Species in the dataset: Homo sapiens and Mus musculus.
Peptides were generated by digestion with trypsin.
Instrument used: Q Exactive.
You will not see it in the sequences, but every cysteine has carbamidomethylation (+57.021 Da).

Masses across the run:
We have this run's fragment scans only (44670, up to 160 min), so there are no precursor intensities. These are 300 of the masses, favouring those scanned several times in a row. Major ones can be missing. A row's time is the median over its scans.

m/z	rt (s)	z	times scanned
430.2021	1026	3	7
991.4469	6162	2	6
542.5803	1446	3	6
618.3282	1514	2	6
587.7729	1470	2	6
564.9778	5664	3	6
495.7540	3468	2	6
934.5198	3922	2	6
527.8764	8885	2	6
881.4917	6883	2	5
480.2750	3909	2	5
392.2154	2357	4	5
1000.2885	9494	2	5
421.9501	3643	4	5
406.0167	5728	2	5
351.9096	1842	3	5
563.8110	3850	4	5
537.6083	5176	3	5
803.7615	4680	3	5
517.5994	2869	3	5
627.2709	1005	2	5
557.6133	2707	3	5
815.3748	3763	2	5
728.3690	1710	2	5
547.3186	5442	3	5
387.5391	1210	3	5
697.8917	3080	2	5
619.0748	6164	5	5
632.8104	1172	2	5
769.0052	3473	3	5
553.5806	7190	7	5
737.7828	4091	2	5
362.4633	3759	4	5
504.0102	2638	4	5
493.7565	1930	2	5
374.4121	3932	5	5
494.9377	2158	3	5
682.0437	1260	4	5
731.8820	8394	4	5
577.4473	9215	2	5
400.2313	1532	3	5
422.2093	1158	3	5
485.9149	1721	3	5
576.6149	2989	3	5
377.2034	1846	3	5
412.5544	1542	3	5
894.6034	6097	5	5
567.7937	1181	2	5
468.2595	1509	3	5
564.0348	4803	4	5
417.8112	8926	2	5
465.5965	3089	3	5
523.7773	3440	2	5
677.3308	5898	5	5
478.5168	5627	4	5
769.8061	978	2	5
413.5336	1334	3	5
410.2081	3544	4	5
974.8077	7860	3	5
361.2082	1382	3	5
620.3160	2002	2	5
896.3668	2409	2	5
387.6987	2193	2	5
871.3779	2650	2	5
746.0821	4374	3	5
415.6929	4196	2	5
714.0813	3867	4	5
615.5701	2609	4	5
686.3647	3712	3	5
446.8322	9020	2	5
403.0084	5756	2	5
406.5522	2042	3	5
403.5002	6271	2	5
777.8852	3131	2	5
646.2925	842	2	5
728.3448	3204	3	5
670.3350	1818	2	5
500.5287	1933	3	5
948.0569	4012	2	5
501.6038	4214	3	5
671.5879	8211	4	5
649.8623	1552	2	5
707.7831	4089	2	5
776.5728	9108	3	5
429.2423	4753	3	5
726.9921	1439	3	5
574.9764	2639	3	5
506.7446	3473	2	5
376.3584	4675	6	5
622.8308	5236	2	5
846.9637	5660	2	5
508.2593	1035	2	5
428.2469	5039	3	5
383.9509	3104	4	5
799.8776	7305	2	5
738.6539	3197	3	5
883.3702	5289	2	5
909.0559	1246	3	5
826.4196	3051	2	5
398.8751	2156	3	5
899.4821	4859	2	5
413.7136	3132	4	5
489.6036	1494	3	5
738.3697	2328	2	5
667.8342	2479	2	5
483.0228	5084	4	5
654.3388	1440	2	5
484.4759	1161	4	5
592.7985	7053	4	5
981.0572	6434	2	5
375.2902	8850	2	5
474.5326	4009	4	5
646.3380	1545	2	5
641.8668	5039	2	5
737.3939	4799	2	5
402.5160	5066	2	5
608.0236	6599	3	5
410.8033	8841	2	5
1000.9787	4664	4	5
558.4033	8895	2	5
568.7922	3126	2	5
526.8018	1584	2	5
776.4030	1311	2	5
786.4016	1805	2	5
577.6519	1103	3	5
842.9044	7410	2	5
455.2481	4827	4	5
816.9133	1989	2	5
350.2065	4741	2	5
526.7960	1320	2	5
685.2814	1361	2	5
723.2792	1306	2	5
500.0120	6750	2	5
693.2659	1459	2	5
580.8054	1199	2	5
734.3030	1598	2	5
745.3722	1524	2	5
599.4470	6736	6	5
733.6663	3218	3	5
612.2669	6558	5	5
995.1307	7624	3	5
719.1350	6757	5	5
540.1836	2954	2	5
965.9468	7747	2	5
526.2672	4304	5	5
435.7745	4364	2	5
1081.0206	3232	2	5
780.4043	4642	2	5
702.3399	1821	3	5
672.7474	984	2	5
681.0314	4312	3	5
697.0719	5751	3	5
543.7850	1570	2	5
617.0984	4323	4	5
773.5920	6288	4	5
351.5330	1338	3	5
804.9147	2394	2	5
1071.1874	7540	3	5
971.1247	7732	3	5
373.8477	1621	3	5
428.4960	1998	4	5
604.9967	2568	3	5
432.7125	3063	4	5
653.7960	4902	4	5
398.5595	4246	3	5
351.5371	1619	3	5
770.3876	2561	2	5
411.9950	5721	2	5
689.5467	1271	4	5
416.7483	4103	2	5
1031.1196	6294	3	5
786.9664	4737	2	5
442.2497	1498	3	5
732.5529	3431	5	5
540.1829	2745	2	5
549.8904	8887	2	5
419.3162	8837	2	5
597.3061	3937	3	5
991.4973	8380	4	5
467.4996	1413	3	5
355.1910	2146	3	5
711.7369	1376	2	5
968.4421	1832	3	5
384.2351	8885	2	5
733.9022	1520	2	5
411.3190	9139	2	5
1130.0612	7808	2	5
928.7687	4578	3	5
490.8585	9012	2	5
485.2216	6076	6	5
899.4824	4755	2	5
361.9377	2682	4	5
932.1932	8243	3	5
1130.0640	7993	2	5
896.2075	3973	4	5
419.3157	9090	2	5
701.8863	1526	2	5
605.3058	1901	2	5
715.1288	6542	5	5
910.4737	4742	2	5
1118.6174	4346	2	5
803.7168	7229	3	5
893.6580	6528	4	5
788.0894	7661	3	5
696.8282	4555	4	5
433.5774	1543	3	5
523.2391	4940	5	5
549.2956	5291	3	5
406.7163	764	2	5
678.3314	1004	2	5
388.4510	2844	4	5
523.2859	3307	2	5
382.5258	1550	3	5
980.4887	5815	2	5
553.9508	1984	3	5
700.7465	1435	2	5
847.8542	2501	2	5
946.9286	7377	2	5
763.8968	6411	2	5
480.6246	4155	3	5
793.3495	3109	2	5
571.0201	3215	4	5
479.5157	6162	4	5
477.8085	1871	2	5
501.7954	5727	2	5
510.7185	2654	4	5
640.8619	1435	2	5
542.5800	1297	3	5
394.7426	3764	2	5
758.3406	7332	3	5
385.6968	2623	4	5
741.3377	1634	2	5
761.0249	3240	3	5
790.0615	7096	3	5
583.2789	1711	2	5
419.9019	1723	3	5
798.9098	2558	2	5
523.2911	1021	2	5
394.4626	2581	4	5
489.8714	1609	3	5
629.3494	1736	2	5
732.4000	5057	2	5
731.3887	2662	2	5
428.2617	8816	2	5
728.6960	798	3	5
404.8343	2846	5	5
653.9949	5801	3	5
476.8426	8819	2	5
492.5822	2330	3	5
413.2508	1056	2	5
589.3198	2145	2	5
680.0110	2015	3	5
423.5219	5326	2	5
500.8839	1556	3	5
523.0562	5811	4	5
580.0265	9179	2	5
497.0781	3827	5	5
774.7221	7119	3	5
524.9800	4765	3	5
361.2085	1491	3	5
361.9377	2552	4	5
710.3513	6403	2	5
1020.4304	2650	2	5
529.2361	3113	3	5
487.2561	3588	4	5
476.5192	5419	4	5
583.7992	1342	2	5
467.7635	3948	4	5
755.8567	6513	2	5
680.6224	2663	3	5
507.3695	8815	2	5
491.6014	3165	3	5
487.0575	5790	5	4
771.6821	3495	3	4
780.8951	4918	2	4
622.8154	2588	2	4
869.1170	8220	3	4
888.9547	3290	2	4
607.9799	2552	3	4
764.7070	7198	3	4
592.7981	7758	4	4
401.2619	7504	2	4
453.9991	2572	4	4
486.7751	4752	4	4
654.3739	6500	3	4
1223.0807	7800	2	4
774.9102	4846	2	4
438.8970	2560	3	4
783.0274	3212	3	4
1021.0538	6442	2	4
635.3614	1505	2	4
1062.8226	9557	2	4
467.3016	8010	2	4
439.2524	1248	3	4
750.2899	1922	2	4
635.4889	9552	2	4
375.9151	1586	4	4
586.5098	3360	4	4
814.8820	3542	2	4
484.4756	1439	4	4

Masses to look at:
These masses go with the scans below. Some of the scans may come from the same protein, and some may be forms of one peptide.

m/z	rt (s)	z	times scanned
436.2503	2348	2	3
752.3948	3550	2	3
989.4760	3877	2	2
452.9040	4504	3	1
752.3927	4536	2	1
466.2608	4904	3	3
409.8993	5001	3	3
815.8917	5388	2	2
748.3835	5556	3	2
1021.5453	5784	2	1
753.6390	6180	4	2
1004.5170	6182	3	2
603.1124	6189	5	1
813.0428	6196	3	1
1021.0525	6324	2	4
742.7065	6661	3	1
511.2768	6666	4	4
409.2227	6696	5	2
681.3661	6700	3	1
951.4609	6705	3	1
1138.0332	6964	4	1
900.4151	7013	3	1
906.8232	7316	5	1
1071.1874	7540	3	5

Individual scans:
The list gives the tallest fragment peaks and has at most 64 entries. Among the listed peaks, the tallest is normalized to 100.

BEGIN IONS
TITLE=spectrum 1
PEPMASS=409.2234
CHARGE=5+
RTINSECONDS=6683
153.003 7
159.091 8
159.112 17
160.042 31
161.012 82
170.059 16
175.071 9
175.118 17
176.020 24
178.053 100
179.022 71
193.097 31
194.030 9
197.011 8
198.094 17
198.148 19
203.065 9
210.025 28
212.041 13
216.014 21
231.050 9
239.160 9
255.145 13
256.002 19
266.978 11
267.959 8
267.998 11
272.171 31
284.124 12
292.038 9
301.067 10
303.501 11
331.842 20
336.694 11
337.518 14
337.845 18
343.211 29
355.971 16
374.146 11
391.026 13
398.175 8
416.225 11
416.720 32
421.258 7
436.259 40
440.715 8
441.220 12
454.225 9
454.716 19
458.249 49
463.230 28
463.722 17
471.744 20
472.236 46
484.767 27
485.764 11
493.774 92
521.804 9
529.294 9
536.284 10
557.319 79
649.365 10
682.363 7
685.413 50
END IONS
Call: GYKHTLN[Deamidated]QIDSVKVWPR
Confidence: 60%
Not ruled out: GYKHTLNQ[Deamidated]IDSVKVWPR, 20%; GYKHTLNQIDSVKVWPR as its M+1 isotope, 15%
From: Alpha-2-HS-glycoprotein (AHSG, P12763, Bos taurus), a common contaminant
Identified fragments for the first candidate:
159.09: Imm-W
175.07: int DS-CO
175.12: y(1)
193.10: a(2)
203.07: int DS
255.15: y(2)-NH3
272.17: y(2)
343.21: y(5)++
436.26: y(7)++
441.22: y(3)-NH3
458.25: y(3)
463.23: b(8)-H2O++
463.72: b(8)-NH3++
472.24: b(8)++
484.77: y(8)-H2O++
493.77: y(8)++
557.32: y(4)
682.36: b(6)-H2O
685.41: y(5)

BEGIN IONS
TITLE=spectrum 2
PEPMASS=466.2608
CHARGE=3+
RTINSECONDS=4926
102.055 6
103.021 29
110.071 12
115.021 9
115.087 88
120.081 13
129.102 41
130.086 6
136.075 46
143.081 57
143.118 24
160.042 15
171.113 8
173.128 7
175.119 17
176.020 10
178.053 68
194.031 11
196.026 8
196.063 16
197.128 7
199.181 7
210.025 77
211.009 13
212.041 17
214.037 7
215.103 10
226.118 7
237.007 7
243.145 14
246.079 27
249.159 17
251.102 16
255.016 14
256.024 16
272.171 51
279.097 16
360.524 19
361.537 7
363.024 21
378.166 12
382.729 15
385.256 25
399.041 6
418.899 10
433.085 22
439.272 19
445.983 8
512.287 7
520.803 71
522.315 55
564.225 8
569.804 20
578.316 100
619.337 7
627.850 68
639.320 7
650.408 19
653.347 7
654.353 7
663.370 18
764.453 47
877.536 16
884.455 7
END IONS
Call: AAVDYINKHLPR
Confidence: 99%
From: Alpha-2-HS-glycoprotein (AHSG, P12763, Bos taurus), a common contaminant
Identified fragments:
110.07: Imm-H
115.09: a(2)
136.08: Imm-Y
143.08: b(2)
143.12: int AV-CO
171.11: int AV
175.12: y(1)
215.10: int VD
243.15: int NK
251.10: int DY-CO
272.17: y(2)
279.10: int DY
378.17: int VDY
382.73: y(6)++
385.26: y(3)
418.90: y(10)+++
439.27: y(7)++
512.29: y(8)-NH3++
520.80: y(8)++
522.32: y(4)
569.80: y(9)-NH3++
578.32: y(9)++
619.34: y(10)-NH3++
627.85: y(10)++
650.41: y(5)
663.37: y(11)++
764.45: y(6)
877.54: y(7)

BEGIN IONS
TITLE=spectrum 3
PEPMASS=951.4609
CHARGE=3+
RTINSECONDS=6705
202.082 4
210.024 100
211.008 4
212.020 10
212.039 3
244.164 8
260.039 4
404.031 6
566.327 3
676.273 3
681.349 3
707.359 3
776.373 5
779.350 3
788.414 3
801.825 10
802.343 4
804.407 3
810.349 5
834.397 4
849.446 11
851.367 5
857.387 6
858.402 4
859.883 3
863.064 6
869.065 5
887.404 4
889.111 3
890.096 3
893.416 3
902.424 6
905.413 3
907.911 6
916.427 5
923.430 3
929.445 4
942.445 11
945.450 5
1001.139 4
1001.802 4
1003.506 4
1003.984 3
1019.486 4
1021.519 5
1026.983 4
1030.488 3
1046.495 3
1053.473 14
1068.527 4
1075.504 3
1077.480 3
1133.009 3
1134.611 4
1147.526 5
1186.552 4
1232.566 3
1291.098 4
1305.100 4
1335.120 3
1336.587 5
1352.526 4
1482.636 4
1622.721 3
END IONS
Call: QQTQHAVEGDCDIHVLKQDGQFSVL
Confidence: 60%
From: Alpha-2-HS-glycoprotein (AHSG, P12763, Bos taurus), a common contaminant, if the peptide is right
Identified fragments:
676.27: b(12)-H2O++
776.37: b(7)-NH3
801.83: b(14)-NH3++
810.35: b(14)++
851.37: b(15)-NH3++
859.88: b(15)++
905.41: b(8)-NH3
907.91: b(16)-NH3++
916.43: b(16)++
945.45: precursor-H2O+++
1003.51: y(9)-H2O
1021.52: y(9)
1030.49: y(18)++
1077.48: b(10)-NH3
1134.61: y(10)
1352.53: b(12)-NH3
1482.64: b(13)

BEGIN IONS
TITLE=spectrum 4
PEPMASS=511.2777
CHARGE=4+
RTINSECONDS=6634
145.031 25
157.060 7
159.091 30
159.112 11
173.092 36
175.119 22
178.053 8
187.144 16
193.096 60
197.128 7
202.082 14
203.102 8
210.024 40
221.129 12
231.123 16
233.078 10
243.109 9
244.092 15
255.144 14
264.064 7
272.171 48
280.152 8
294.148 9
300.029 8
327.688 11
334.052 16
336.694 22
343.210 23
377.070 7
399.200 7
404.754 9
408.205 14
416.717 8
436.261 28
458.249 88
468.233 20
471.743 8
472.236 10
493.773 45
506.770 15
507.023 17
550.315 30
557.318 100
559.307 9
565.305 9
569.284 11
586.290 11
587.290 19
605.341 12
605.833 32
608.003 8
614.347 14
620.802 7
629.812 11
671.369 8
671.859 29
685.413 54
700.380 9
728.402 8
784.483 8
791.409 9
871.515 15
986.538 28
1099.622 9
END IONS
Call: GYKHTLN[Deamidated]QIDSVKVWPR
Confidence: 99%
From: Alpha-2-HS-glycoprotein (AHSG, P12763, Bos taurus), a common contaminant
Identified fragments:
159.09: Imm-W
175.12: y(1)
193.10: a(2)
244.09: int N[Deamidated]Q
255.14: y(2)-NH3
272.17: y(2)
294.15: b(5)++
343.21: y(5)++
399.20: b(7)-H2O++
408.21: b(7)++
436.26: y(7)++
458.25: y(3)
468.23: b(4)-H2O
472.24: b(8)++
493.77: y(8)++
506.77: precursor-H2O++++
507.02: precursor-NH3++++
550.32: y(9)++
557.32: y(4)
565.31: y(14)+++
569.28: b(5)-H2O
586.29: b(10)++
587.29: b(5)
605.34: y(10)-H2O++
605.83: y(10)-NH3++
608.00: y(15)+++
614.35: y(10)++
620.80: b(11)-H2O++
629.81: b(11)++
671.86: y(11)++
685.41: y(5)
700.38: b(6)
728.40: y(12)++
784.48: y(6)
871.52: y(7)
986.54: y(8)
1099.62: y(9)

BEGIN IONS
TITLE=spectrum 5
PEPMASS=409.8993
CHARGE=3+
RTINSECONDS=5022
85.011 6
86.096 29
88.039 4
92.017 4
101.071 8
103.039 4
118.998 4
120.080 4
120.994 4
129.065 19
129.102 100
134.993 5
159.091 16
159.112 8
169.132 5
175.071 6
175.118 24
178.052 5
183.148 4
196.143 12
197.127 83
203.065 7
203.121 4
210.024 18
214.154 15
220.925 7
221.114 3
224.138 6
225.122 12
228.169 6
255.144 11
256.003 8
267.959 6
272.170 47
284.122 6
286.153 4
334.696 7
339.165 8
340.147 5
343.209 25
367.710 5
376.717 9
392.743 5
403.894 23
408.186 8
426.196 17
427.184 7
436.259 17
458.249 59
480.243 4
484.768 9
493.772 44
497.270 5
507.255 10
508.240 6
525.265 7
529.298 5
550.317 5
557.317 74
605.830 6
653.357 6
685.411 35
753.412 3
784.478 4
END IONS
Relative to scan 4, the neutral mass is about 814.41 Da lighter. Shared peaks include that scan's y(3), y(4), y(5), y(5)++, y(6), y(7)++, y(8)++ and y(9)++.
Call: QIDSVKVWPR
Confidence: 99%
From: Alpha-2-HS-glycoprotein (AHSG, P12763, Bos taurus), a common contaminant
Identified fragments:
86.10: Imm-L/I
88.04: Imm-D
101.07: a(1)
159.09: Imm-W
175.07: int DS-CO
175.12: y(1)
203.07: int DS
214.15: a(2)
221.11: y(3)-NH3++
224.14: b(2)-H2O
225.12: b(2)-NH3
228.17: int VK
255.14: y(2)-NH3
272.17: y(2)
286.15: int VW
334.70: y(5)-NH3++
339.17: b(3)-H2O
340.15: b(3)-NH3
343.21: y(5)++
376.72: b(7)-H2O++
392.74: y(6)++
403.89: precursor-H2O+++
426.20: b(4)-H2O
427.18: b(4)-NH3
436.26: y(7)++
458.25: y(3)
484.77: y(8)-H2O++
493.77: y(8)++
525.27: b(5)-H2O
550.32: y(9)++
557.32: y(4)
653.36: b(6)-H2O
685.41: y(5)
753.41: b(7)-NH3
784.48: y(6)

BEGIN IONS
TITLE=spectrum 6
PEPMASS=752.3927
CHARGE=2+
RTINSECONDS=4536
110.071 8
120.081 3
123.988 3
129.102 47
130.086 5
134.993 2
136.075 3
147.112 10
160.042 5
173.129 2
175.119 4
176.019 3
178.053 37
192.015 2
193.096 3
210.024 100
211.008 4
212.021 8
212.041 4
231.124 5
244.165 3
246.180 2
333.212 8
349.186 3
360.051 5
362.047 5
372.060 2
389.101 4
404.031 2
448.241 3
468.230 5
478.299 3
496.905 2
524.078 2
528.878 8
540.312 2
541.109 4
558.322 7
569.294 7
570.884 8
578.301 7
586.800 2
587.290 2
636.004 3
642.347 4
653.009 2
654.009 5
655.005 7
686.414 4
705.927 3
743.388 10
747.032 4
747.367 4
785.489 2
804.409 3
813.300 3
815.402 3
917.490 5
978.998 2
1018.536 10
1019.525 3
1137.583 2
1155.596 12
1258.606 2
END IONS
Call: GYKHTLN[Deamidated]QIDSVK
Confidence: 95%
From: Alpha-2-HS-glycoprotein (AHSG, P12763, Bos taurus), a common contaminant
Identified fragments:
110.07: Imm-H
129.10: y(1)-H2O
130.09: y(1)-NH3
136.08: Imm-Y
147.11: y(1)
193.10: a(2)
246.18: y(2)
333.21: y(3)
349.19: b(3)
448.24: y(4)
468.23: b(4)-H2O
578.30: y(10)++
587.29: b(5)
642.35: y(11)++
743.39: precursor-H2O++
804.41: y(7)
815.40: b(7)
917.49: y(8)
1018.54: y(9)
1137.58: y(10)-H2O
1155.60: y(10)
1258.61: b(11)

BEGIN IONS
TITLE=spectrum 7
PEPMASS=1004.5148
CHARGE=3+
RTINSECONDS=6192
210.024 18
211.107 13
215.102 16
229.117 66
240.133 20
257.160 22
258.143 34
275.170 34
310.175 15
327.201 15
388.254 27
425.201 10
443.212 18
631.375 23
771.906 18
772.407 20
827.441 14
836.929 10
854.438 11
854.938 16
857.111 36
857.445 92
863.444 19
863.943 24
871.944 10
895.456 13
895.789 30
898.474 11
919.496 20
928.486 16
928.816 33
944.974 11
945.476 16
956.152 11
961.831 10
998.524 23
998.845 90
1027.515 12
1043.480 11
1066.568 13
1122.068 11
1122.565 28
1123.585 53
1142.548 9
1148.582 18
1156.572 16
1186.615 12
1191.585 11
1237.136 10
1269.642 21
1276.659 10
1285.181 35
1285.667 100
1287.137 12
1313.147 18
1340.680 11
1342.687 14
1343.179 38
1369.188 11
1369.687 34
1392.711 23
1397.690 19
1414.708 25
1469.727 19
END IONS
Call: EVVDPTKCNLLAEKQYGFCKGSVIQK
Confidence: 99%
From: Alpha-2-HS-glycoprotein (AHSG, P12763, Bos taurus), a common contaminant
Identified fragments:
211.11: b(2)-H2O
215.10: int VD
229.12: b(2)
257.16: y(2)-H2O
258.14: y(2)-NH3
275.17: y(2)
310.18: b(3)-H2O
327.20: int PTK
388.25: y(3)
425.20: b(4)-H2O
443.21: b(4)
631.38: y(6)
771.91: y(13)++
772.41: y(13)++ isotope
854.44: b(15)-H2O++
854.94: b(15)-H2O++ isotope
863.44: b(15)++
863.94: b(15)++ isotope
871.94: y(15)++
895.46: y(23)+++
895.79: y(23)+++ isotope
919.50: y(8)
928.49: y(16)++
944.97: b(16)++
945.48: b(16)++ isotope
998.85: precursor-NH3+++
1043.48: b(9)
1066.57: y(9)
1122.07: y(19)++
1122.57: y(19)++ isotope
1123.59: y(10)
1156.57: b(10)
1269.64: b(11)
1276.66: y(22)-NH3++
1340.68: b(12)
1342.69: y(23)++
1343.18: y(23)++ isotope
1369.19: b(24)++
1397.69: y(12)-NH3
1414.71: y(12)
1469.73: b(13)

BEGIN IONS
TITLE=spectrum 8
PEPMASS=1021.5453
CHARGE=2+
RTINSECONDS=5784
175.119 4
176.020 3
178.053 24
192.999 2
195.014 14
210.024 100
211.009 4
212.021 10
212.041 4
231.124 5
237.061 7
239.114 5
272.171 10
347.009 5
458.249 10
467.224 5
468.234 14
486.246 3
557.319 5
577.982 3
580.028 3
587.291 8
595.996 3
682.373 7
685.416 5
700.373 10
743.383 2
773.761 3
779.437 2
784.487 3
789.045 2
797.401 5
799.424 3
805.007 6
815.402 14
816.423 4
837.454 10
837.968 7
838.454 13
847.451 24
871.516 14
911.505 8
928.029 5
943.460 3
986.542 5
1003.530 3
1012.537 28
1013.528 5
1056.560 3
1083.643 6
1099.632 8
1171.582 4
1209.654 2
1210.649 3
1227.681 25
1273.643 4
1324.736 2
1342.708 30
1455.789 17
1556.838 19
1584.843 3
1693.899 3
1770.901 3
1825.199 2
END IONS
Same neutral mass as scan 4, at another charge, but 14 min earlier. Shared peaks include scan 4's y(2), y(3), y(4), y(5), y(6), y(7), y(8) and y(9).
Call: GYKHTLN[Deamidated]QIDSVKVWPR
Confidence: 99%
From: Alpha-2-HS-glycoprotein (AHSG, P12763, Bos taurus), a common contaminant
Identified fragments:
175.12: y(1)
239.11: int HT
272.17: y(2)
458.25: y(3)
467.22: int HTLN[Deamidated]
468.23: b(4)-H2O
486.25: b(4)
557.32: y(4)
587.29: b(5)
682.37: b(6)-H2O
685.42: y(5)
700.37: b(6)
743.38: b(13)++
784.49: y(6)
797.40: b(7)-H2O
815.40: b(7)
838.45: y(14)-H2O++
847.45: y(14)++
871.52: y(7)
911.51: y(15)++
943.46: b(8)
986.54: y(8)
1012.54: precursor-H2O++
1056.56: b(9)
1099.63: y(9)
1171.58: b(10)
1209.65: y(10)-H2O
1210.65: y(10)-NH3
1227.68: y(10)
1342.71: y(11)
1455.79: y(12)
1556.84: y(13)
1584.84: b(14)
1693.90: y(14)
1770.90: b(15)

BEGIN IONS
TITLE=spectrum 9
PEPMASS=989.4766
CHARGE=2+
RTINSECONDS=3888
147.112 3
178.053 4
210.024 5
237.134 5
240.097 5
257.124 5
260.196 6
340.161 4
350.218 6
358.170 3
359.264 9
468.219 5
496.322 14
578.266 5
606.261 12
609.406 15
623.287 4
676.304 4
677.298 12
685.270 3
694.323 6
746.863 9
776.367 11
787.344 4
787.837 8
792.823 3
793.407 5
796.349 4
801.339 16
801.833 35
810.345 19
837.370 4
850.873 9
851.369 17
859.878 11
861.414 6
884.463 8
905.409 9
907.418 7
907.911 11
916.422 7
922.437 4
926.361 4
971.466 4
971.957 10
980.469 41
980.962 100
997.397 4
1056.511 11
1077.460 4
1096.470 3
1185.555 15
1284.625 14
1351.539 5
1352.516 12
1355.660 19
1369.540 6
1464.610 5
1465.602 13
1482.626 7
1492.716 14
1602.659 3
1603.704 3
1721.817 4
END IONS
Call: QQTQHAVEGDCDIHVLK
Confidence: 99%
From: Alpha-2-HS-glycoprotein (AHSG, P12763, Bos taurus), a common contaminant
Identified fragments:
147.11: y(1)
237.13: int HV
240.10: b(2)-NH3
257.12: b(2)
260.20: y(2)
340.16: b(3)-H2O
350.22: int IHV
358.17: b(3)
359.26: y(3)
468.22: b(4)-H2O
496.32: y(4)
606.26: b(5)-NH3
609.41: y(5)
623.29: b(5)
677.30: b(6)-NH3
685.27: b(12)++
694.32: b(6)
746.86: y(13)++
776.37: b(7)-NH3
801.34: b(14)-H2O++
801.83: b(14)-NH3++
810.35: b(14)++
850.87: b(15)-H2O++
851.37: b(15)-NH3++
859.88: b(15)++
861.41: y(15)++
884.46: y(7)
905.41: b(8)-NH3
907.42: b(16)-H2O++
907.91: b(16)-NH3++
916.42: b(16)++
922.44: b(8)
980.47: precursor-H2O++
980.96: precursor-NH3++
1056.51: y(9)
1077.46: b(10)-NH3
1185.56: y(10)
1284.63: y(11)
1351.54: b(12)-H2O
1352.52: b(12)-NH3
1355.66: y(12)
1369.54: b(12)
1464.61: b(13)-H2O
1465.60: b(13)-NH3
1482.63: b(13)
1492.72: y(13)
1602.66: b(14)-NH3
1721.82: y(15)

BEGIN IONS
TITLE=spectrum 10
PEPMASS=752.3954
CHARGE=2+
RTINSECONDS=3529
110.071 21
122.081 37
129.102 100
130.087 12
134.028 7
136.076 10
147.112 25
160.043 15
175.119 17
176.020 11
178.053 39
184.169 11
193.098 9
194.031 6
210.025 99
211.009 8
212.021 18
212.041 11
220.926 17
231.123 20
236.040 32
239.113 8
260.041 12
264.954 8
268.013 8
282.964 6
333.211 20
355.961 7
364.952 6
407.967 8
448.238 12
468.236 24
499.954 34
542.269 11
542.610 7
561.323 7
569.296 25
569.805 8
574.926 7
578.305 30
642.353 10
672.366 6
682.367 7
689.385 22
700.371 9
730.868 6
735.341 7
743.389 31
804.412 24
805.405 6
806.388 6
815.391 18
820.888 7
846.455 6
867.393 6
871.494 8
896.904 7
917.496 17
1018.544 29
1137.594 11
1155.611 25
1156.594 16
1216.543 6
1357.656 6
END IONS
The same precursor as scan 6, but 17 min earlier. Shared peaks include that scan's y(3), y(4), y(7), y(8), y(9), y(10), y(10)++ and y(11)++.
Call: GYKHTLN[Deamidated]QIDSVK
Confidence: 99%
From: Alpha-2-HS-glycoprotein (AHSG, P12763, Bos taurus), a common contaminant
Identified fragments:
110.07: Imm-H
129.10: y(1)-H2O
130.09: y(1)-NH3
136.08: Imm-Y
147.11: y(1)
193.10: a(2)
333.21: y(3)
448.24: y(4)
468.24: b(4)-H2O
561.32: y(5)
569.30: y(10)-H2O++
578.31: y(10)++
642.35: y(11)++
672.37: y(6)-NH3
682.37: b(6)-H2O
689.39: y(6)
700.37: b(6)
743.39: precursor-H2O++
804.41: y(7)
815.39: b(7)
917.50: y(8)
1018.54: y(9)
1137.59: y(10)-H2O
1155.61: y(10)
1357.66: b(12)

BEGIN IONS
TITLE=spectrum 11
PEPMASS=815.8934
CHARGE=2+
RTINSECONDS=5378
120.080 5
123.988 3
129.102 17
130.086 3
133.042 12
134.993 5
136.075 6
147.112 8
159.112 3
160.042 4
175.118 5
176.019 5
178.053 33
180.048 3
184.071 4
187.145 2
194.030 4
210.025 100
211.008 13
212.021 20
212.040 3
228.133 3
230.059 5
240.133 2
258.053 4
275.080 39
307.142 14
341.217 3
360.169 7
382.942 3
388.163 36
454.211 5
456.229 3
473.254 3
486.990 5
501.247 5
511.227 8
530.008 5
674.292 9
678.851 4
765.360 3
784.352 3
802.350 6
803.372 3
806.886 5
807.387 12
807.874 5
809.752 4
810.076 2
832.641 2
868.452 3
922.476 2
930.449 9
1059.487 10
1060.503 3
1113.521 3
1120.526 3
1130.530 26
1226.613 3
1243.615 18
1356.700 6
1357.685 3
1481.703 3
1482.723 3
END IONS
Call: CNLLAEKQYGFCK
Confidence: 99%
From: Alpha-2-HS-glycoprotein (AHSG, P12763, Bos taurus), a common contaminant
Identified fragments:
120.08: Imm-F
129.10: y(1)-H2O
130.09: y(1)-NH3
133.04: a(1)
136.08: Imm-Y
147.11: y(1)
228.13: int NL
258.05: b(2)-NH3
275.08: b(2)
307.14: y(2)
341.22: int NLL
360.17: a(3)
388.16: b(3)
454.21: y(3)
473.25: a(4)
501.25: b(4)
511.23: y(4)
674.29: y(5)
678.85: y(11)++
802.35: y(6)
806.89: precursor-H2O++
930.45: y(7)
1059.49: y(8)
1130.53: y(9)
1243.62: y(10)
1356.70: y(11)

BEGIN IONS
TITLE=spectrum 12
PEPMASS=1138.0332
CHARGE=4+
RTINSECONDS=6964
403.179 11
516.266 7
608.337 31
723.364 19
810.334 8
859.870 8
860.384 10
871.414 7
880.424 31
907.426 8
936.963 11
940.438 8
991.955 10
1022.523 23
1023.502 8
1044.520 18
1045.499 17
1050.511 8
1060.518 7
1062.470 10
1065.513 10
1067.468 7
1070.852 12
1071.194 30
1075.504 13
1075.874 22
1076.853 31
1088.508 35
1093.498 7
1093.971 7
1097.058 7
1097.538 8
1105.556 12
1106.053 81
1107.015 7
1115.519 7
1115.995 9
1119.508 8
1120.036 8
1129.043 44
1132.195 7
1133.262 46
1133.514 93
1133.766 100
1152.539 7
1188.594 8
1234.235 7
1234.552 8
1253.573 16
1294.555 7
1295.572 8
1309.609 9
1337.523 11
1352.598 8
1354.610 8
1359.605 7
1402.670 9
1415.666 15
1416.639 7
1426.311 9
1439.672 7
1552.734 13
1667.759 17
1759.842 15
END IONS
Call: unassigned

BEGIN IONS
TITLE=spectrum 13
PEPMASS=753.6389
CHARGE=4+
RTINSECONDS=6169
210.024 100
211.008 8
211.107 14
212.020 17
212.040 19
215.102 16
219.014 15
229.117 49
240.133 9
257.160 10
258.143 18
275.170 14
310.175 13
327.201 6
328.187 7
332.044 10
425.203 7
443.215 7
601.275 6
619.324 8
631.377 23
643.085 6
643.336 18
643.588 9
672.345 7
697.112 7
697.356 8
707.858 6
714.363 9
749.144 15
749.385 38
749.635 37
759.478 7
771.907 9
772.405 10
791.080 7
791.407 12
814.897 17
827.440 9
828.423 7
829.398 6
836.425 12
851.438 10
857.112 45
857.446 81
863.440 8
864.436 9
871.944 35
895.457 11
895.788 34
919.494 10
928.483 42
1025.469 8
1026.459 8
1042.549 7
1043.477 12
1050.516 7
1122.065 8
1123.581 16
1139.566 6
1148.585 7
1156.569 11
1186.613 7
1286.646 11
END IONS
Same neutral mass as scan 7, at another charge and at about the same time. The peaks in common include scan 7's y(6), y(8), y(10), y(13)++, y(15)++, y(16)++, y(19)++ and y(23)+++.
Call: EVVDPTKCNLLAEKQYGFCKGSVIQK
Confidence: 99%
From: Alpha-2-HS-glycoprotein (AHSG, P12763, Bos taurus), a common contaminant
Identified fragments:
211.11: b(2)-H2O
215.10: int VD
229.12: b(2)
257.16: y(2)-H2O
258.14: y(2)-NH3
275.17: y(2)
310.18: b(3)-H2O
327.20: int PTK
328.19: b(3)
425.20: b(4)-H2O
443.22: b(4)
601.28: int PTKCN
619.32: y(16)+++
631.38: y(6)
707.86: y(12)++
749.14: precursor-H2O++++
749.39: precursor-NH3++++
749.64: precursor-NH3++++ isotope
759.48: y(7)
771.91: y(13)++
772.41: y(13)++ isotope
791.08: y(20)+++
836.43: y(14)++
857.11: y(22)+++
857.45: y(22)+++ isotope
863.44: b(15)++
871.94: y(15)++
895.46: y(23)+++
895.79: y(23)+++ isotope
919.49: y(8)
928.48: y(16)++
1025.47: b(9)-H2O
1026.46: b(9)-NH3
1043.48: b(9)
1122.07: y(19)++
1123.58: y(10)
1156.57: b(10)
1286.65: y(11)

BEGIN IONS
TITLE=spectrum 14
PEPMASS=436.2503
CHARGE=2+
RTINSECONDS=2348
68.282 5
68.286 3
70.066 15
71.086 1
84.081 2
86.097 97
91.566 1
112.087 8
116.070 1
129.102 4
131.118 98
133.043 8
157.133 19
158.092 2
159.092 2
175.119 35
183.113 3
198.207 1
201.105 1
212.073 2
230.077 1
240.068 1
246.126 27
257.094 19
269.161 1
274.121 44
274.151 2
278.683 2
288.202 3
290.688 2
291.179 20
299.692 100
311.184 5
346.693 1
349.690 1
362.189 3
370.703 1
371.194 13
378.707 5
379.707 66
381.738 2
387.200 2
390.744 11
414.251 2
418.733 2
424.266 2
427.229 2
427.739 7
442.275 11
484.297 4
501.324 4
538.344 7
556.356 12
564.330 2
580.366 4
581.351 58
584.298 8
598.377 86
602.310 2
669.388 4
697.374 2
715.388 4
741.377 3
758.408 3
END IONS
Call: LCPGRIR
Confidence: 98%
From: Alpha-2-HS-glycoprotein (AHSG, P12763, Bos taurus), a common contaminant
Identified fragments:
70.07: Imm-P
86.10: Imm-L/I
112.09: Imm-R-NH3
133.04: Imm-C(cam)
158.09: y(1)-NH3
175.12: y(1)
246.13: a(2)
274.12: b(2)
288.20: y(2)
291.18: y(5)-NH3++
299.69: y(5)++
311.18: int PGR
371.19: y(6)-NH3++
379.71: y(6)++
424.27: int PGRI
427.74: precursor-NH3++
484.30: y(4)-NH3
501.32: y(4)
581.35: y(5)-NH3
584.30: b(5)
598.38: y(5)
669.39: a(6)
697.37: b(6)
741.38: y(6)-NH3
758.41: y(6)

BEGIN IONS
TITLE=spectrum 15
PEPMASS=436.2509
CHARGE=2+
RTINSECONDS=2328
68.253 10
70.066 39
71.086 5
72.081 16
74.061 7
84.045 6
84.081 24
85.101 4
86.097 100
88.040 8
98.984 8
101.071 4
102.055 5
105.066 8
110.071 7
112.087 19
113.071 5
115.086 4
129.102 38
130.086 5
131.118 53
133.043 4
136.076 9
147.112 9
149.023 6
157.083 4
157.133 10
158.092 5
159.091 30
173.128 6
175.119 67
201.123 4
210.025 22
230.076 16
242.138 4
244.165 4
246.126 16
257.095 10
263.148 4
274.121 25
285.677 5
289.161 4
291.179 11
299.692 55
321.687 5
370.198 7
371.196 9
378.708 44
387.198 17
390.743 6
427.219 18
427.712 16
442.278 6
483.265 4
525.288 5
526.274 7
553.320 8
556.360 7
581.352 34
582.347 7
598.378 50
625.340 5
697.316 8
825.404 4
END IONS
Call: LCPGRIR
Confidence: 30%
From: Alpha-2-HS-glycoprotein (AHSG, P12763, Bos taurus), a common contaminant, if the peptide is right
Identified fragments:
70.07: Imm-P
86.10: Imm-L/I
112.09: Imm-R-NH3
133.04: Imm-C(cam)
158.09: y(1)-NH3
175.12: y(1)
246.13: a(2)
274.12: b(2)
291.18: y(5)-NH3++
299.69: y(5)++
371.20: y(6)-NH3++
581.35: y(5)-NH3
598.38: y(5)

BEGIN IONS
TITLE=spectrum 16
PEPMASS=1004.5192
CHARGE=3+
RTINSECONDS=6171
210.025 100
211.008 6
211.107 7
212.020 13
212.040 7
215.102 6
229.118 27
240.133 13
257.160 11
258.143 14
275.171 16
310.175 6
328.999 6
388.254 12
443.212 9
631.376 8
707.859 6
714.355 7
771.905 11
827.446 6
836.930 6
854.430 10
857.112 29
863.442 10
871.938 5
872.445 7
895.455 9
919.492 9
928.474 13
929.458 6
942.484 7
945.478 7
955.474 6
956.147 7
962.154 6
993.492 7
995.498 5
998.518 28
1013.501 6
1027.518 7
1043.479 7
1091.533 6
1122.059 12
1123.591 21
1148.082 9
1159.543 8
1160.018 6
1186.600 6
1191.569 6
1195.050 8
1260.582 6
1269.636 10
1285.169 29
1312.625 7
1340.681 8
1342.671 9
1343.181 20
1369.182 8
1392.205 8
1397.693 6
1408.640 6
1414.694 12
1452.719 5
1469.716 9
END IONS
The same neutral mass as scan 13, at another charge and at about the same time. The peaks in common include that scan's y(8), y(10), y(12)++, y(13)++, y(15)++, y(16)++, y(19)++ and y(23)+++.
Call: EVVDPTKCNLLAEKQYGFCKGSVIQK
Confidence: 99%
From: Alpha-2-HS-glycoprotein (AHSG, P12763, Bos taurus), a common contaminant
Identified fragments:
211.11: b(2)-H2O
215.10: int VD
229.12: b(2)
257.16: y(2)-H2O
258.14: y(2)-NH3
275.17: y(2)
310.18: b(3)-H2O
388.25: y(3)
443.21: b(4)
631.38: y(6)
707.86: y(12)++
714.36: int PTKCNL
771.91: y(13)++
854.43: b(15)-H2O++
863.44: b(15)++
871.94: y(15)++
872.45: y(15)++ isotope
895.46: y(23)+++
919.49: y(8)
928.47: y(16)++
998.52: precursor-H2O+++
1043.48: b(9)
1122.06: y(19)++
1123.59: y(10)
1269.64: b(11)
1285.17: y(22)++
1312.63: b(23)++
1340.68: b(12)
1342.67: y(23)++
1343.18: y(23)++ isotope
1369.18: b(24)++
1392.21: y(24)++
1397.69: y(12)-NH3
1414.69: y(12)
1452.72: b(13)-NH3
1469.72: b(13)

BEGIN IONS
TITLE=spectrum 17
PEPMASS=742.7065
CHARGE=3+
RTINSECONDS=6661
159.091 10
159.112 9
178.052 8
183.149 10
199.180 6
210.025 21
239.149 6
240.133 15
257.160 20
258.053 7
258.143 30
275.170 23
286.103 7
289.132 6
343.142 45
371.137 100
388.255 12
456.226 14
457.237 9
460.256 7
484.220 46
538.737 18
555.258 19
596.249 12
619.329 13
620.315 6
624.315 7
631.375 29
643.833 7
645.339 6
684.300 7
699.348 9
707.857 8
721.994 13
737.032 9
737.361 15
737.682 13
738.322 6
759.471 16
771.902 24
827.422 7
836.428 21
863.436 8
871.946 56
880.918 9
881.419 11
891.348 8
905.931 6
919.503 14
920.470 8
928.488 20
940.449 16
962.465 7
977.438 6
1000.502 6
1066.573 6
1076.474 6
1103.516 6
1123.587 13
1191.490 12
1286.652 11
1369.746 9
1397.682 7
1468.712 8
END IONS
Compared with scan 7, the neutral mass is about 785.42 Da lighter. The peaks in common include scan 7's y(3), y(6), y(8), y(9), y(10), y(13)++, y(15)++ and y(16)++. Moved by the same mass: that scan's b(9) to 258.05 (b(2) here), b(10) to 371.14 (b(3) here), b(11) to 484.22 (b(4) here), b(12) to 555.26 (b(5) here), b(13) to 684.30 (b(6) here).
Call: CN[Ammonia-loss]LLAEKQYGFCKGSVIQK
Confidence: 75%
From: Alpha-2-HS-glycoprotein (AHSG, P12763, Bos taurus), a common contaminant, if the peptide is right
Identified fragments:
257.16: y(2)-H2O
258.05: b(2)
258.14: y(2)-NH3
275.17: y(2)
289.13: int CK
343.14: a(3)
371.14: b(3)
388.26: y(3)
456.23: a(4)
457.24: int AEKQ
460.26: y(8)++
484.22: b(4)
555.26: b(5)
619.33: y(16)+++
631.38: y(6)
643.83: y(11)++
684.30: b(6)
699.35: y(12)-NH3++
707.86: y(12)++
737.03: precursor-NH3+++
737.36: precursor-NH3+++ isotope
759.47: y(7)
771.90: y(13)++
827.42: y(14)-H2O++
836.43: y(14)++
863.44: y(15)-NH3++
871.95: y(15)++
919.50: y(8)
928.49: y(16)++
940.45: b(8)
1066.57: y(9)
1103.52: b(9)
1123.59: y(10)
1286.65: y(11)
1397.68: y(12)-NH3

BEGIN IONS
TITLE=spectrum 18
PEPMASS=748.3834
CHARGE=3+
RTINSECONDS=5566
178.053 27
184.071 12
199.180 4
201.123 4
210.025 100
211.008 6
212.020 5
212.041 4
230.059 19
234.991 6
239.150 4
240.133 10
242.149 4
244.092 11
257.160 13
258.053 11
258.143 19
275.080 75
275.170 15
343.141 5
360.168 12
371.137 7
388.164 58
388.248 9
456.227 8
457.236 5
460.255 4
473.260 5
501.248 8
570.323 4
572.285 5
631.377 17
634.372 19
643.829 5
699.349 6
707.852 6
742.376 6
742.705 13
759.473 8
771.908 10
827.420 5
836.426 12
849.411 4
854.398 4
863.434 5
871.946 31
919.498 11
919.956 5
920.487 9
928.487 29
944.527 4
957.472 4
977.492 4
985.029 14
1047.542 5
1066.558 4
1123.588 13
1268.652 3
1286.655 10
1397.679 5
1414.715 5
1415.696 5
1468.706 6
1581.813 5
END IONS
Relative to scan 11, the neutral mass is about 612.36 Da heavier. Recurring here: scan 11's b(2), b(3) and b(4). Moved by the same mass: scan 11's y(1) to 759.47 (y(7) here), y(2) to 919.50 (y(8) here), y(3) to 1066.56 (y(9) here), y(4) to 1123.59 (y(10) here), y(5) to 1286.66 (y(11) here).
Call: CNLLAEKQYGFCKGSVIQK
Confidence: 99%
From: Alpha-2-HS-glycoprotein (AHSG, P12763, Bos taurus), a common contaminant
Identified fragments:
242.15: int IQ
257.16: y(2)-H2O
258.05: b(2)-NH3
258.14: y(2)-NH3
275.08: b(2)
275.17: y(2)
360.17: a(3)
371.14: b(3)-NH3
388.16: b(3)
457.24: int AEKQ
460.26: y(8)++
501.25: b(4)
572.29: b(5)
631.38: y(6)
643.83: y(11)++
699.35: y(12)-NH3++
707.85: y(12)++
742.38: precursor-H2O+++
742.71: precursor-NH3+++
759.47: y(7)
771.91: y(13)++
827.42: y(14)-H2O++
836.43: y(14)++
863.43: y(15)-NH3++
871.95: y(15)++
919.50: y(8)
928.49: y(16)++
957.47: b(8)
985.03: y(17)++
1066.56: y(9)
1123.59: y(10)
1268.65: y(11)-H2O
1286.66: y(11)
1397.68: y(12)-NH3
1414.72: y(12)

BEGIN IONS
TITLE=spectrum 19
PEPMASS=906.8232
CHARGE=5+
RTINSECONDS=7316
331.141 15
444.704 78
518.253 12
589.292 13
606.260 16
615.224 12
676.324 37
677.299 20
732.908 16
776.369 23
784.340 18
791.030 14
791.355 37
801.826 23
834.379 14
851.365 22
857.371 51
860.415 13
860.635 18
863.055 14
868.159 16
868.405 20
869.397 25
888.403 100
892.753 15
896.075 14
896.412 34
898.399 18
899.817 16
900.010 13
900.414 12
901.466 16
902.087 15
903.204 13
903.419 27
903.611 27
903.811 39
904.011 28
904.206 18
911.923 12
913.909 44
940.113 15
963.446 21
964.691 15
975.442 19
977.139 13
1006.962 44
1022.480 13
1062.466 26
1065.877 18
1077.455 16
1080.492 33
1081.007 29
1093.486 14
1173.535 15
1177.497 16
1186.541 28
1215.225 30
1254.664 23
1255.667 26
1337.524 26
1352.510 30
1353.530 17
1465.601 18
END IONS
Call: [Gln->pyro-Glu]-QQTQHAVEGDCDIHVLKQDGQFSVLFTKCDSSPDSAEDVR
Confidence: 90%
From: Alpha-2-HS-glycoprotein (AHSG, P12763, Bos taurus), a common contaminant
Identified fragments:
444.70: y(8)++
518.25: y(4)
589.29: y(5)
606.26: b(5)
615.22: int PDSAED
676.32: y(6)
677.30: b(6)
776.37: b(7)
791.03: b(21)+++
791.36: y(7)
801.83: b(14)++
851.37: b(15)++
857.37: y(15)++
888.40: y(8)
902.09: b(24)+++
903.20: precursor-H2O^5
903.42: precursor-NH3^5
903.61: precursor-NH3^5 isotope
903.81: precursor-NH3^5 2nd isotope
904.01: precursor-NH3^5 3rd isotope
913.91: y(16)++
963.45: y(17)++
975.44: y(9)
1006.96: y(18)++
1022.48: b(27)+++
1062.47: y(10)
1077.46: b(10)
1080.49: y(19)++
1093.49: b(19)++
1177.50: y(11)
1337.52: y(12)
1352.51: b(12)
1465.60: b(13)

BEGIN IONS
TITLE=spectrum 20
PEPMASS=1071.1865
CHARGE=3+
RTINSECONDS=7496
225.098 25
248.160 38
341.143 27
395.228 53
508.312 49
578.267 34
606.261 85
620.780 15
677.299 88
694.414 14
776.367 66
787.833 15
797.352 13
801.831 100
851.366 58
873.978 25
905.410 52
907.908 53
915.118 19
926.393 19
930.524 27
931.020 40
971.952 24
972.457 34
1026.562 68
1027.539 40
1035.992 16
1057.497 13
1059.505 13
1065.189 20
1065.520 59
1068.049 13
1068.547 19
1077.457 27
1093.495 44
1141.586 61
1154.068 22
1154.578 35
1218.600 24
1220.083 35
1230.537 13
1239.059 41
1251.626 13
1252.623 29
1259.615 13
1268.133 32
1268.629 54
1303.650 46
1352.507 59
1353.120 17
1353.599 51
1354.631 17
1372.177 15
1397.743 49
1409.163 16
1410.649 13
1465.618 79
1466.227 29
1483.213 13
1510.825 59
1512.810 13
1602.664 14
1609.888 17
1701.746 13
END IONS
Compared with scan 19, this peptide measures about 1318.54 Da lighter. Shared peaks include scan 19's b(5), b(6), b(7), b(10), b(12), b(14)++, b(15)++ and b(19)++.
Call: [Gln->pyro-Glu]-QQTQHAVEGDCDIHVLKQDGQFSVLFTK
Confidence: 99%
From: Alpha-2-HS-glycoprotein (AHSG, P12763, Bos taurus), a common contaminant
Identified fragments:
248.16: y(2)
341.14: b(3)
395.23: y(3)
508.31: y(4)
578.27: a(5)
606.26: b(5)
677.30: b(6)
694.41: y(6)
776.37: b(7)
801.83: b(14)++
851.37: b(15)++
873.98: y(15)++
905.41: b(8)
907.91: b(16)++
930.52: y(16)++
931.02: y(16)++ isotope
971.95: b(17)++
972.46: b(17)++ isotope
1026.56: y(9)
1035.99: b(18)++
1065.19: precursor-H2O+++
1065.52: precursor-NH3+++
1068.05: y(18)++
1068.55: y(18)++ isotope
1077.46: b(10)
1093.50: b(19)++
1141.59: y(10)
1154.07: y(20)++
1154.58: y(20)++ isotope
1218.60: y(21)++
1251.63: y(11)-H2O
1252.62: y(11)-NH3
1259.62: y(22)-NH3++
1268.13: y(22)++
1268.63: y(22)++ isotope
1303.65: y(23)++
1352.51: b(12)
1372.18: y(24)++
1397.74: y(12)
1409.16: b(25)++
1510.83: y(13)
1602.66: b(14)
1609.89: y(14)

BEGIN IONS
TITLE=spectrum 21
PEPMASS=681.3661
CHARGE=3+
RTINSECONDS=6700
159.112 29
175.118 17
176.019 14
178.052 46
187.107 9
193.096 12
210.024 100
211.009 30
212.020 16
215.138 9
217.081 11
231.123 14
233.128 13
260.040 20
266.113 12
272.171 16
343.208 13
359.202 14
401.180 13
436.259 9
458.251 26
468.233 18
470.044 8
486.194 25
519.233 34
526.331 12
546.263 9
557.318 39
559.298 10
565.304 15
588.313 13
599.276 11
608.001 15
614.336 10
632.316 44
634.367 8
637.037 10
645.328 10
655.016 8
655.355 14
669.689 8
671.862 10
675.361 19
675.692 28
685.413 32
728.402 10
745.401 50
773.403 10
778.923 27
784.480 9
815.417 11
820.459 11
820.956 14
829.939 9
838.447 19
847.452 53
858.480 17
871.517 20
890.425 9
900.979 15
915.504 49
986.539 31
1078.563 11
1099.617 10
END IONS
Same neutral mass as scan 8, at another charge, but 15 min later. The peaks in common include scan 8's y(3), y(4), y(5), y(6), y(7), y(8), y(9) and y(14)++.
Call: GYKHTLN[Deamidated]QIDSVKVWPR
Confidence: 98%
From: Alpha-2-HS-glycoprotein (AHSG, P12763, Bos taurus), a common contaminant
Identified fragments:
175.12: y(1)
193.10: a(2)
272.17: y(2)
343.21: y(5)++
436.26: y(7)++
458.25: y(3)
468.23: b(4)-H2O
557.32: y(4)
565.30: y(14)+++
608.00: y(15)+++
614.34: y(10)++
671.86: y(11)++
675.36: precursor-H2O+++
675.69: precursor-NH3+++
685.41: y(5)
728.40: y(12)++
778.92: y(13)++
784.48: y(6)
838.45: y(14)-H2O++
847.45: y(14)++
871.52: y(7)
986.54: y(8)
1099.62: y(9)

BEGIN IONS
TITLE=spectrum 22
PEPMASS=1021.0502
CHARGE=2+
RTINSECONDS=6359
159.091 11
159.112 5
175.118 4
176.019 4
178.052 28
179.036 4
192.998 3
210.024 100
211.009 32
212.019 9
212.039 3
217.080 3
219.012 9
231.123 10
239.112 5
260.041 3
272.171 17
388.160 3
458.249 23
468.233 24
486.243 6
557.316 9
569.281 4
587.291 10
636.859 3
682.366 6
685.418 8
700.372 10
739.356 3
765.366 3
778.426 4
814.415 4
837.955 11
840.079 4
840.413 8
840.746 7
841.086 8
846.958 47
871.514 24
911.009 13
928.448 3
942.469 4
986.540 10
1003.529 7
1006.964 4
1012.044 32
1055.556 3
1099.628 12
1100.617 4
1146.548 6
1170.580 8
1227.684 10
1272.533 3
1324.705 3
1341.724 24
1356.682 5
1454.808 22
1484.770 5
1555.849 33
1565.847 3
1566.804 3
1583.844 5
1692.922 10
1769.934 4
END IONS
Compared with scan 8, this peptide measures about 0.99 Da lighter. Shared peaks include scan 8's y(2), y(3), y(4), y(5), y(7), y(8), y(9) and y(10). Shifted by that mass: scan 8's b(7) to 814.42, b(8) to 942.47, b(9) to 1055.56, b(10) to 1170.58, b(14) to 1583.84.
Call: GYKHTLNQIDSVKVWPR
Confidence: 99%
From: Alpha-2-HS-glycoprotein (AHSG, P12763, Bos taurus), a common contaminant
Identified fragments:
159.09: Imm-W
175.12: y(1)
239.11: int HT
272.17: y(2)
458.25: y(3)
468.23: b(4)-H2O
486.24: b(4)
557.32: y(4)
569.28: b(5)-H2O
587.29: b(5)
682.37: b(6)-H2O
685.42: y(5)
700.37: b(6)
778.43: y(13)++
814.42: b(7)
837.96: y(14)-H2O++
846.96: y(14)++
871.51: y(7)
911.01: y(15)++
942.47: b(8)
986.54: y(8)
1012.04: precursor-H2O++
1055.56: b(9)
1099.63: y(9)
1170.58: b(10)
1227.68: y(10)
1324.71: y(11)-NH3
1341.72: y(11)
1356.68: b(12)
1454.81: y(12)
1484.77: b(13)
1555.85: y(13)
1565.85: b(14)-H2O
1566.80: b(14)-NH3
1583.84: b(14)
1692.92: y(14)
1769.93: b(15)

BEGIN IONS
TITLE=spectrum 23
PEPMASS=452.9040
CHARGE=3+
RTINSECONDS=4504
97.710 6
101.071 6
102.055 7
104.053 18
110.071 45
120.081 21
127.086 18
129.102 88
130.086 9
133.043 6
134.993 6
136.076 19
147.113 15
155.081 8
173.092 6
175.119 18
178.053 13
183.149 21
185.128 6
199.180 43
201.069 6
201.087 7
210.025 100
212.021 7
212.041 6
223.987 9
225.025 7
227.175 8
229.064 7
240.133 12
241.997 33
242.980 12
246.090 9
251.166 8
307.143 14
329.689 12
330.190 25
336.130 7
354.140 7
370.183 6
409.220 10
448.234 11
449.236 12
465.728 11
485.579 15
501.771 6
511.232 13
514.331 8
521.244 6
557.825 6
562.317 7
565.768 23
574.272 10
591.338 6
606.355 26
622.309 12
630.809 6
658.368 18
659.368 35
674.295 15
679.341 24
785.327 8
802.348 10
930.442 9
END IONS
Relative to scan 11, the neutral mass is about 274.08 Da lighter. Recurring here: that scan's y(1), y(2), y(4), y(5), y(6) and y(7).
Call: LLAEKQYGFCK
Confidence: 99%
From: Alpha-2-HS-glycoprotein (AHSG, P12763, Bos taurus), a common contaminant
Identified fragments:
101.07: Imm-Q
102.06: Imm-E
120.08: Imm-F
129.10: y(1)-H2O
130.09: y(1)-NH3
133.04: Imm-C(cam)
136.08: Imm-Y
147.11: y(1)
199.18: a(2)
227.18: b(2)
307.14: y(2)
465.73: y(7)++
511.23: y(4)
521.24: y(8)-H2O++
565.77: y(9)++
622.31: y(10)++
674.30: y(5)
785.33: y(6)-NH3
802.35: y(6)
930.44: y(7)

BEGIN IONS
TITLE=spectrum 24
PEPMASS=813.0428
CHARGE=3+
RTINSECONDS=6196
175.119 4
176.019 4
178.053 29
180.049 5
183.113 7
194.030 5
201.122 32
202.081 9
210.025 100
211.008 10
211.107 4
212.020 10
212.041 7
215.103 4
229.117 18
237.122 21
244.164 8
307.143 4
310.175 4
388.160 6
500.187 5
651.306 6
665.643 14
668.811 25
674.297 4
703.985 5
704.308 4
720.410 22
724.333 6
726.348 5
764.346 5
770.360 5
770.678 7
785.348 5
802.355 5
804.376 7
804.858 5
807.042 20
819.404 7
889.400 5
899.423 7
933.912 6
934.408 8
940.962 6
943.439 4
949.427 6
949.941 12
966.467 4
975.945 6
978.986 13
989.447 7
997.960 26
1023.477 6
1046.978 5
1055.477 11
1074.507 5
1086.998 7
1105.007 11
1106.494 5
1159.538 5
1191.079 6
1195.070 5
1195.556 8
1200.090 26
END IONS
Call: EVVDPTKCNLLAEKQYGFCK + a calcium ion in place of two protons (+37.947 Da) (site open)
Confidence: 40%
From: Alpha-2-HS-glycoprotein (AHSG, P12763, Bos taurus), a common contaminant, if the peptide is right
Identified fragments:
201.12: a(2)
211.11: b(2)-H2O
229.12: b(2)
307.14: y(2)
310.18: b(3)-H2O
674.30: y(5)
703.99: y(17)+++
802.36: y(6)
807.04: precursor-H2O+++
949.43: y(15)++
989.45: y(16)-NH3++
997.96: y(16)++
1055.48: y(17)++
1105.01: y(18)++

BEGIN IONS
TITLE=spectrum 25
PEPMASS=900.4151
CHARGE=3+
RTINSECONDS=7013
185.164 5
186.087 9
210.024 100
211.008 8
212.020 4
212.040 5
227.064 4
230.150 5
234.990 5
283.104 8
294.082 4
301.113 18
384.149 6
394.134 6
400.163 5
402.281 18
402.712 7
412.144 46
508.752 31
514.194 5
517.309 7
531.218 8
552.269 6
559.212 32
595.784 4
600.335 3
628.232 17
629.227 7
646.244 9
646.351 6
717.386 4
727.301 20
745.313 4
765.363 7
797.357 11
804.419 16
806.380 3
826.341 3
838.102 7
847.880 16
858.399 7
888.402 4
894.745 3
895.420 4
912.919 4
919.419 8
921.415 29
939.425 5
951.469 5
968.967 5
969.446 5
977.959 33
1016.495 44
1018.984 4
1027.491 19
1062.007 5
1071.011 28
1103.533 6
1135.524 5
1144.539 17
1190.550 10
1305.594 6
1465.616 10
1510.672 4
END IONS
Call: [Gln->pyro-Glu]-QDGQFSVLFTKCDSSPDSAEDVRK
Confidence: 99%
From: Alpha-2-HS-glycoprotein (AHSG, P12763, Bos taurus), a common contaminant
Identified fragments:
186.09: int GQ
227.06: b(2)
230.15: int TK
301.11: int DGQ
384.15: a(4)
394.13: b(4)-H2O
402.28: y(3)
402.71: y(7)++
412.14: b(4)
508.75: y(9)++
517.31: y(4)
531.22: a(5)
552.27: y(10)++
559.21: b(5)
595.78: y(11)++
628.23: b(6)-H2O
646.24: b(6)
646.35: y(5)
717.39: y(6)
727.30: b(7)-H2O
745.31: b(7)
797.36: y(14)++
804.42: y(7)
847.88: y(15)++
858.40: b(8)
921.42: y(16)++
969.45: y(17)-NH3++
977.96: y(17)++
1016.50: y(9)
1018.98: y(18)-NH3++
1027.49: y(18)++
1062.01: y(19)-H2O++
1071.01: y(19)++
1103.53: y(10)
1135.52: y(20)-H2O++
1144.54: y(20)++
1190.55: y(11)
1305.59: y(12)
1465.62: y(13)

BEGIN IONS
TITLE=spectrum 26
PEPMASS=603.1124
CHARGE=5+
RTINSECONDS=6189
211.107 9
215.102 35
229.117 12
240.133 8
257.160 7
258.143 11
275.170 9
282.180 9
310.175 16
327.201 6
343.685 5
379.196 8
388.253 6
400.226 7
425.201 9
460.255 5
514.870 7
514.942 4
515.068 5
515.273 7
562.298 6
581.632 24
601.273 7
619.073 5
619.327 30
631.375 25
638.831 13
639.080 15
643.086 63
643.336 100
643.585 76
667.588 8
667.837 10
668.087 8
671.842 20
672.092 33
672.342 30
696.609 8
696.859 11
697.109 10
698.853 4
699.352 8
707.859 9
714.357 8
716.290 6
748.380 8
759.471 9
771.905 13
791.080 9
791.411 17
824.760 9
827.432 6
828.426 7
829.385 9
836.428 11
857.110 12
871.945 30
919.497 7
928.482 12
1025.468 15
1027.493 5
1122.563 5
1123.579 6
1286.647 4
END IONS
The same neutral mass as scan 13, in a different charge state and at about the same time. Shared peaks include that scan's y(12)++, y(13)++, y(14)++, y(15)++, y(16)++, y(16)+++, y(20)+++ and y(22)+++.
Call: EVVDPTKCNLLAEKQYGFCKGSVIQK
Confidence: 99%
From: Alpha-2-HS-glycoprotein (AHSG, P12763, Bos taurus), a common contaminant
Identified fragments:
211.11: b(2)-H2O
229.12: b(2)
257.16: y(2)-H2O
258.14: y(2)-NH3
275.17: y(2)
310.18: b(3)-H2O
327.20: int PTK
388.25: y(3)
425.20: b(4)-H2O
460.26: y(8)++
514.94: y(13)+++
515.27: y(13)+++ isotope
562.30: y(10)++
581.63: y(15)+++
601.27: int PTKCN
619.33: y(16)+++
631.38: y(6)
698.85: y(12)-H2O++
699.35: y(12)-NH3++
707.86: y(12)++
714.36: int PTKCNL
748.38: y(19)+++
759.47: y(7)
771.91: y(13)++
791.08: y(20)+++
791.41: y(20)+++ isotope
824.76: y(21)+++
836.43: y(14)++
857.11: y(22)+++
871.95: y(15)++
919.50: y(8)
928.48: y(16)++
1025.47: b(9)-H2O
1123.58: y(10)
1286.65: y(11)

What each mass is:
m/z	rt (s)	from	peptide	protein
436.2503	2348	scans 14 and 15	LCPGRIR	AHSG of Bos taurus, a contaminant
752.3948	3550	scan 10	GYKHTLN[Deamidated]QIDSVK	AHSG of Bos taurus, a contaminant
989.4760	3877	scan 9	QQTQHAVEGDCDIHVLK	AHSG of Bos taurus, a contaminant
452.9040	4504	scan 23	LLAEKQYGFCK	AHSG of Bos taurus, a contaminant
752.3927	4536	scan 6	GYKHTLN[Deamidated]QIDSVK	AHSG of Bos taurus, a contaminant
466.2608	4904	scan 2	AAVDYINKHLPR	AHSG of Bos taurus, a contaminant
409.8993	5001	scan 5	QIDSVKVWPR	AHSG of Bos taurus, a contaminant
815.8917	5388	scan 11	CNLLAEKQYGFCK	AHSG of Bos taurus, a contaminant
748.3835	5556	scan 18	CNLLAEKQYGFCKGSVIQK	AHSG of Bos taurus, a contaminant
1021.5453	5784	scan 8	GYKHTLN[Deamidated]QIDSVKVWPR	AHSG of Bos taurus, a contaminant
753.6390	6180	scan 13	EVVDPTKCNLLAEKQYGFCKGSVIQK	AHSG of Bos taurus, a contaminant
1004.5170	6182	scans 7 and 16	EVVDPTKCNLLAEKQYGFCKGSVIQK	AHSG of Bos taurus, a contaminant
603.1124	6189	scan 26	EVVDPTKCNLLAEKQYGFCKGSVIQK	AHSG of Bos taurus, a contaminant
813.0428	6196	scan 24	EVVDPTKCNLLAEKQYGFCK + a calcium ion in place of two protons (+37.947 Da) (site open) (only a guess)	AHSG of Bos taurus, a contaminant, if the peptide is right
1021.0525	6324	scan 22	GYKHTLNQIDSVKVWPR	AHSG of Bos taurus, a contaminant
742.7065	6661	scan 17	CN[Ammonia-loss]LLAEKQYGFCKGSVIQK (uncertain)	AHSG of Bos taurus, a contaminant, if the peptide is right
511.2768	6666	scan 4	GYKHTLN[Deamidated]QIDSVKVWPR	AHSG of Bos taurus, a contaminant
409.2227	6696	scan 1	GYKHTLN[Deamidated]QIDSVKVWPR (modification uncertain)	AHSG of Bos taurus, a contaminant
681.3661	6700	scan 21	GYKHTLN[Deamidated]QIDSVKVWPR	AHSG of Bos taurus, a contaminant
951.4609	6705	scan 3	QQTQHAVEGDCDIHVLKQDGQFSVL (uncertain)	AHSG of Bos taurus, a contaminant, if the peptide is right
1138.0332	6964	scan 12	no label	-
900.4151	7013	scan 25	[Gln->pyro-Glu]-QDGQFSVLFTKCDSSPDSAEDVRK	AHSG of Bos taurus, a contaminant
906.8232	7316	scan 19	[Gln->pyro-Glu]-QQTQHAVEGDCDIHVLKQDGQFSVLFTKCDSSPDSAEDVR	AHSG of Bos taurus, a contaminant
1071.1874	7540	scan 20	[Gln->pyro-Glu]-QQTQHAVEGDCDIHVLKQDGQFSVLFTK	AHSG of Bos taurus, a contaminant

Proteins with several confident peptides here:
- Scans 1, 2, 4, 5, 6, 7, 8, 9, 10, 11, 13, 14, 16, 18, 19, 20, 21, 22, 23, 25 and 26: 13 peptides of Alpha-2-HS-glycoprotein (AHSG, P12763, Bos taurus), a common contaminant. These scans cover residues 43-71, 104-144, 212-237 and 349-355 of its 359 residues. Scans 3, 15, 17 and 24 may belong here too.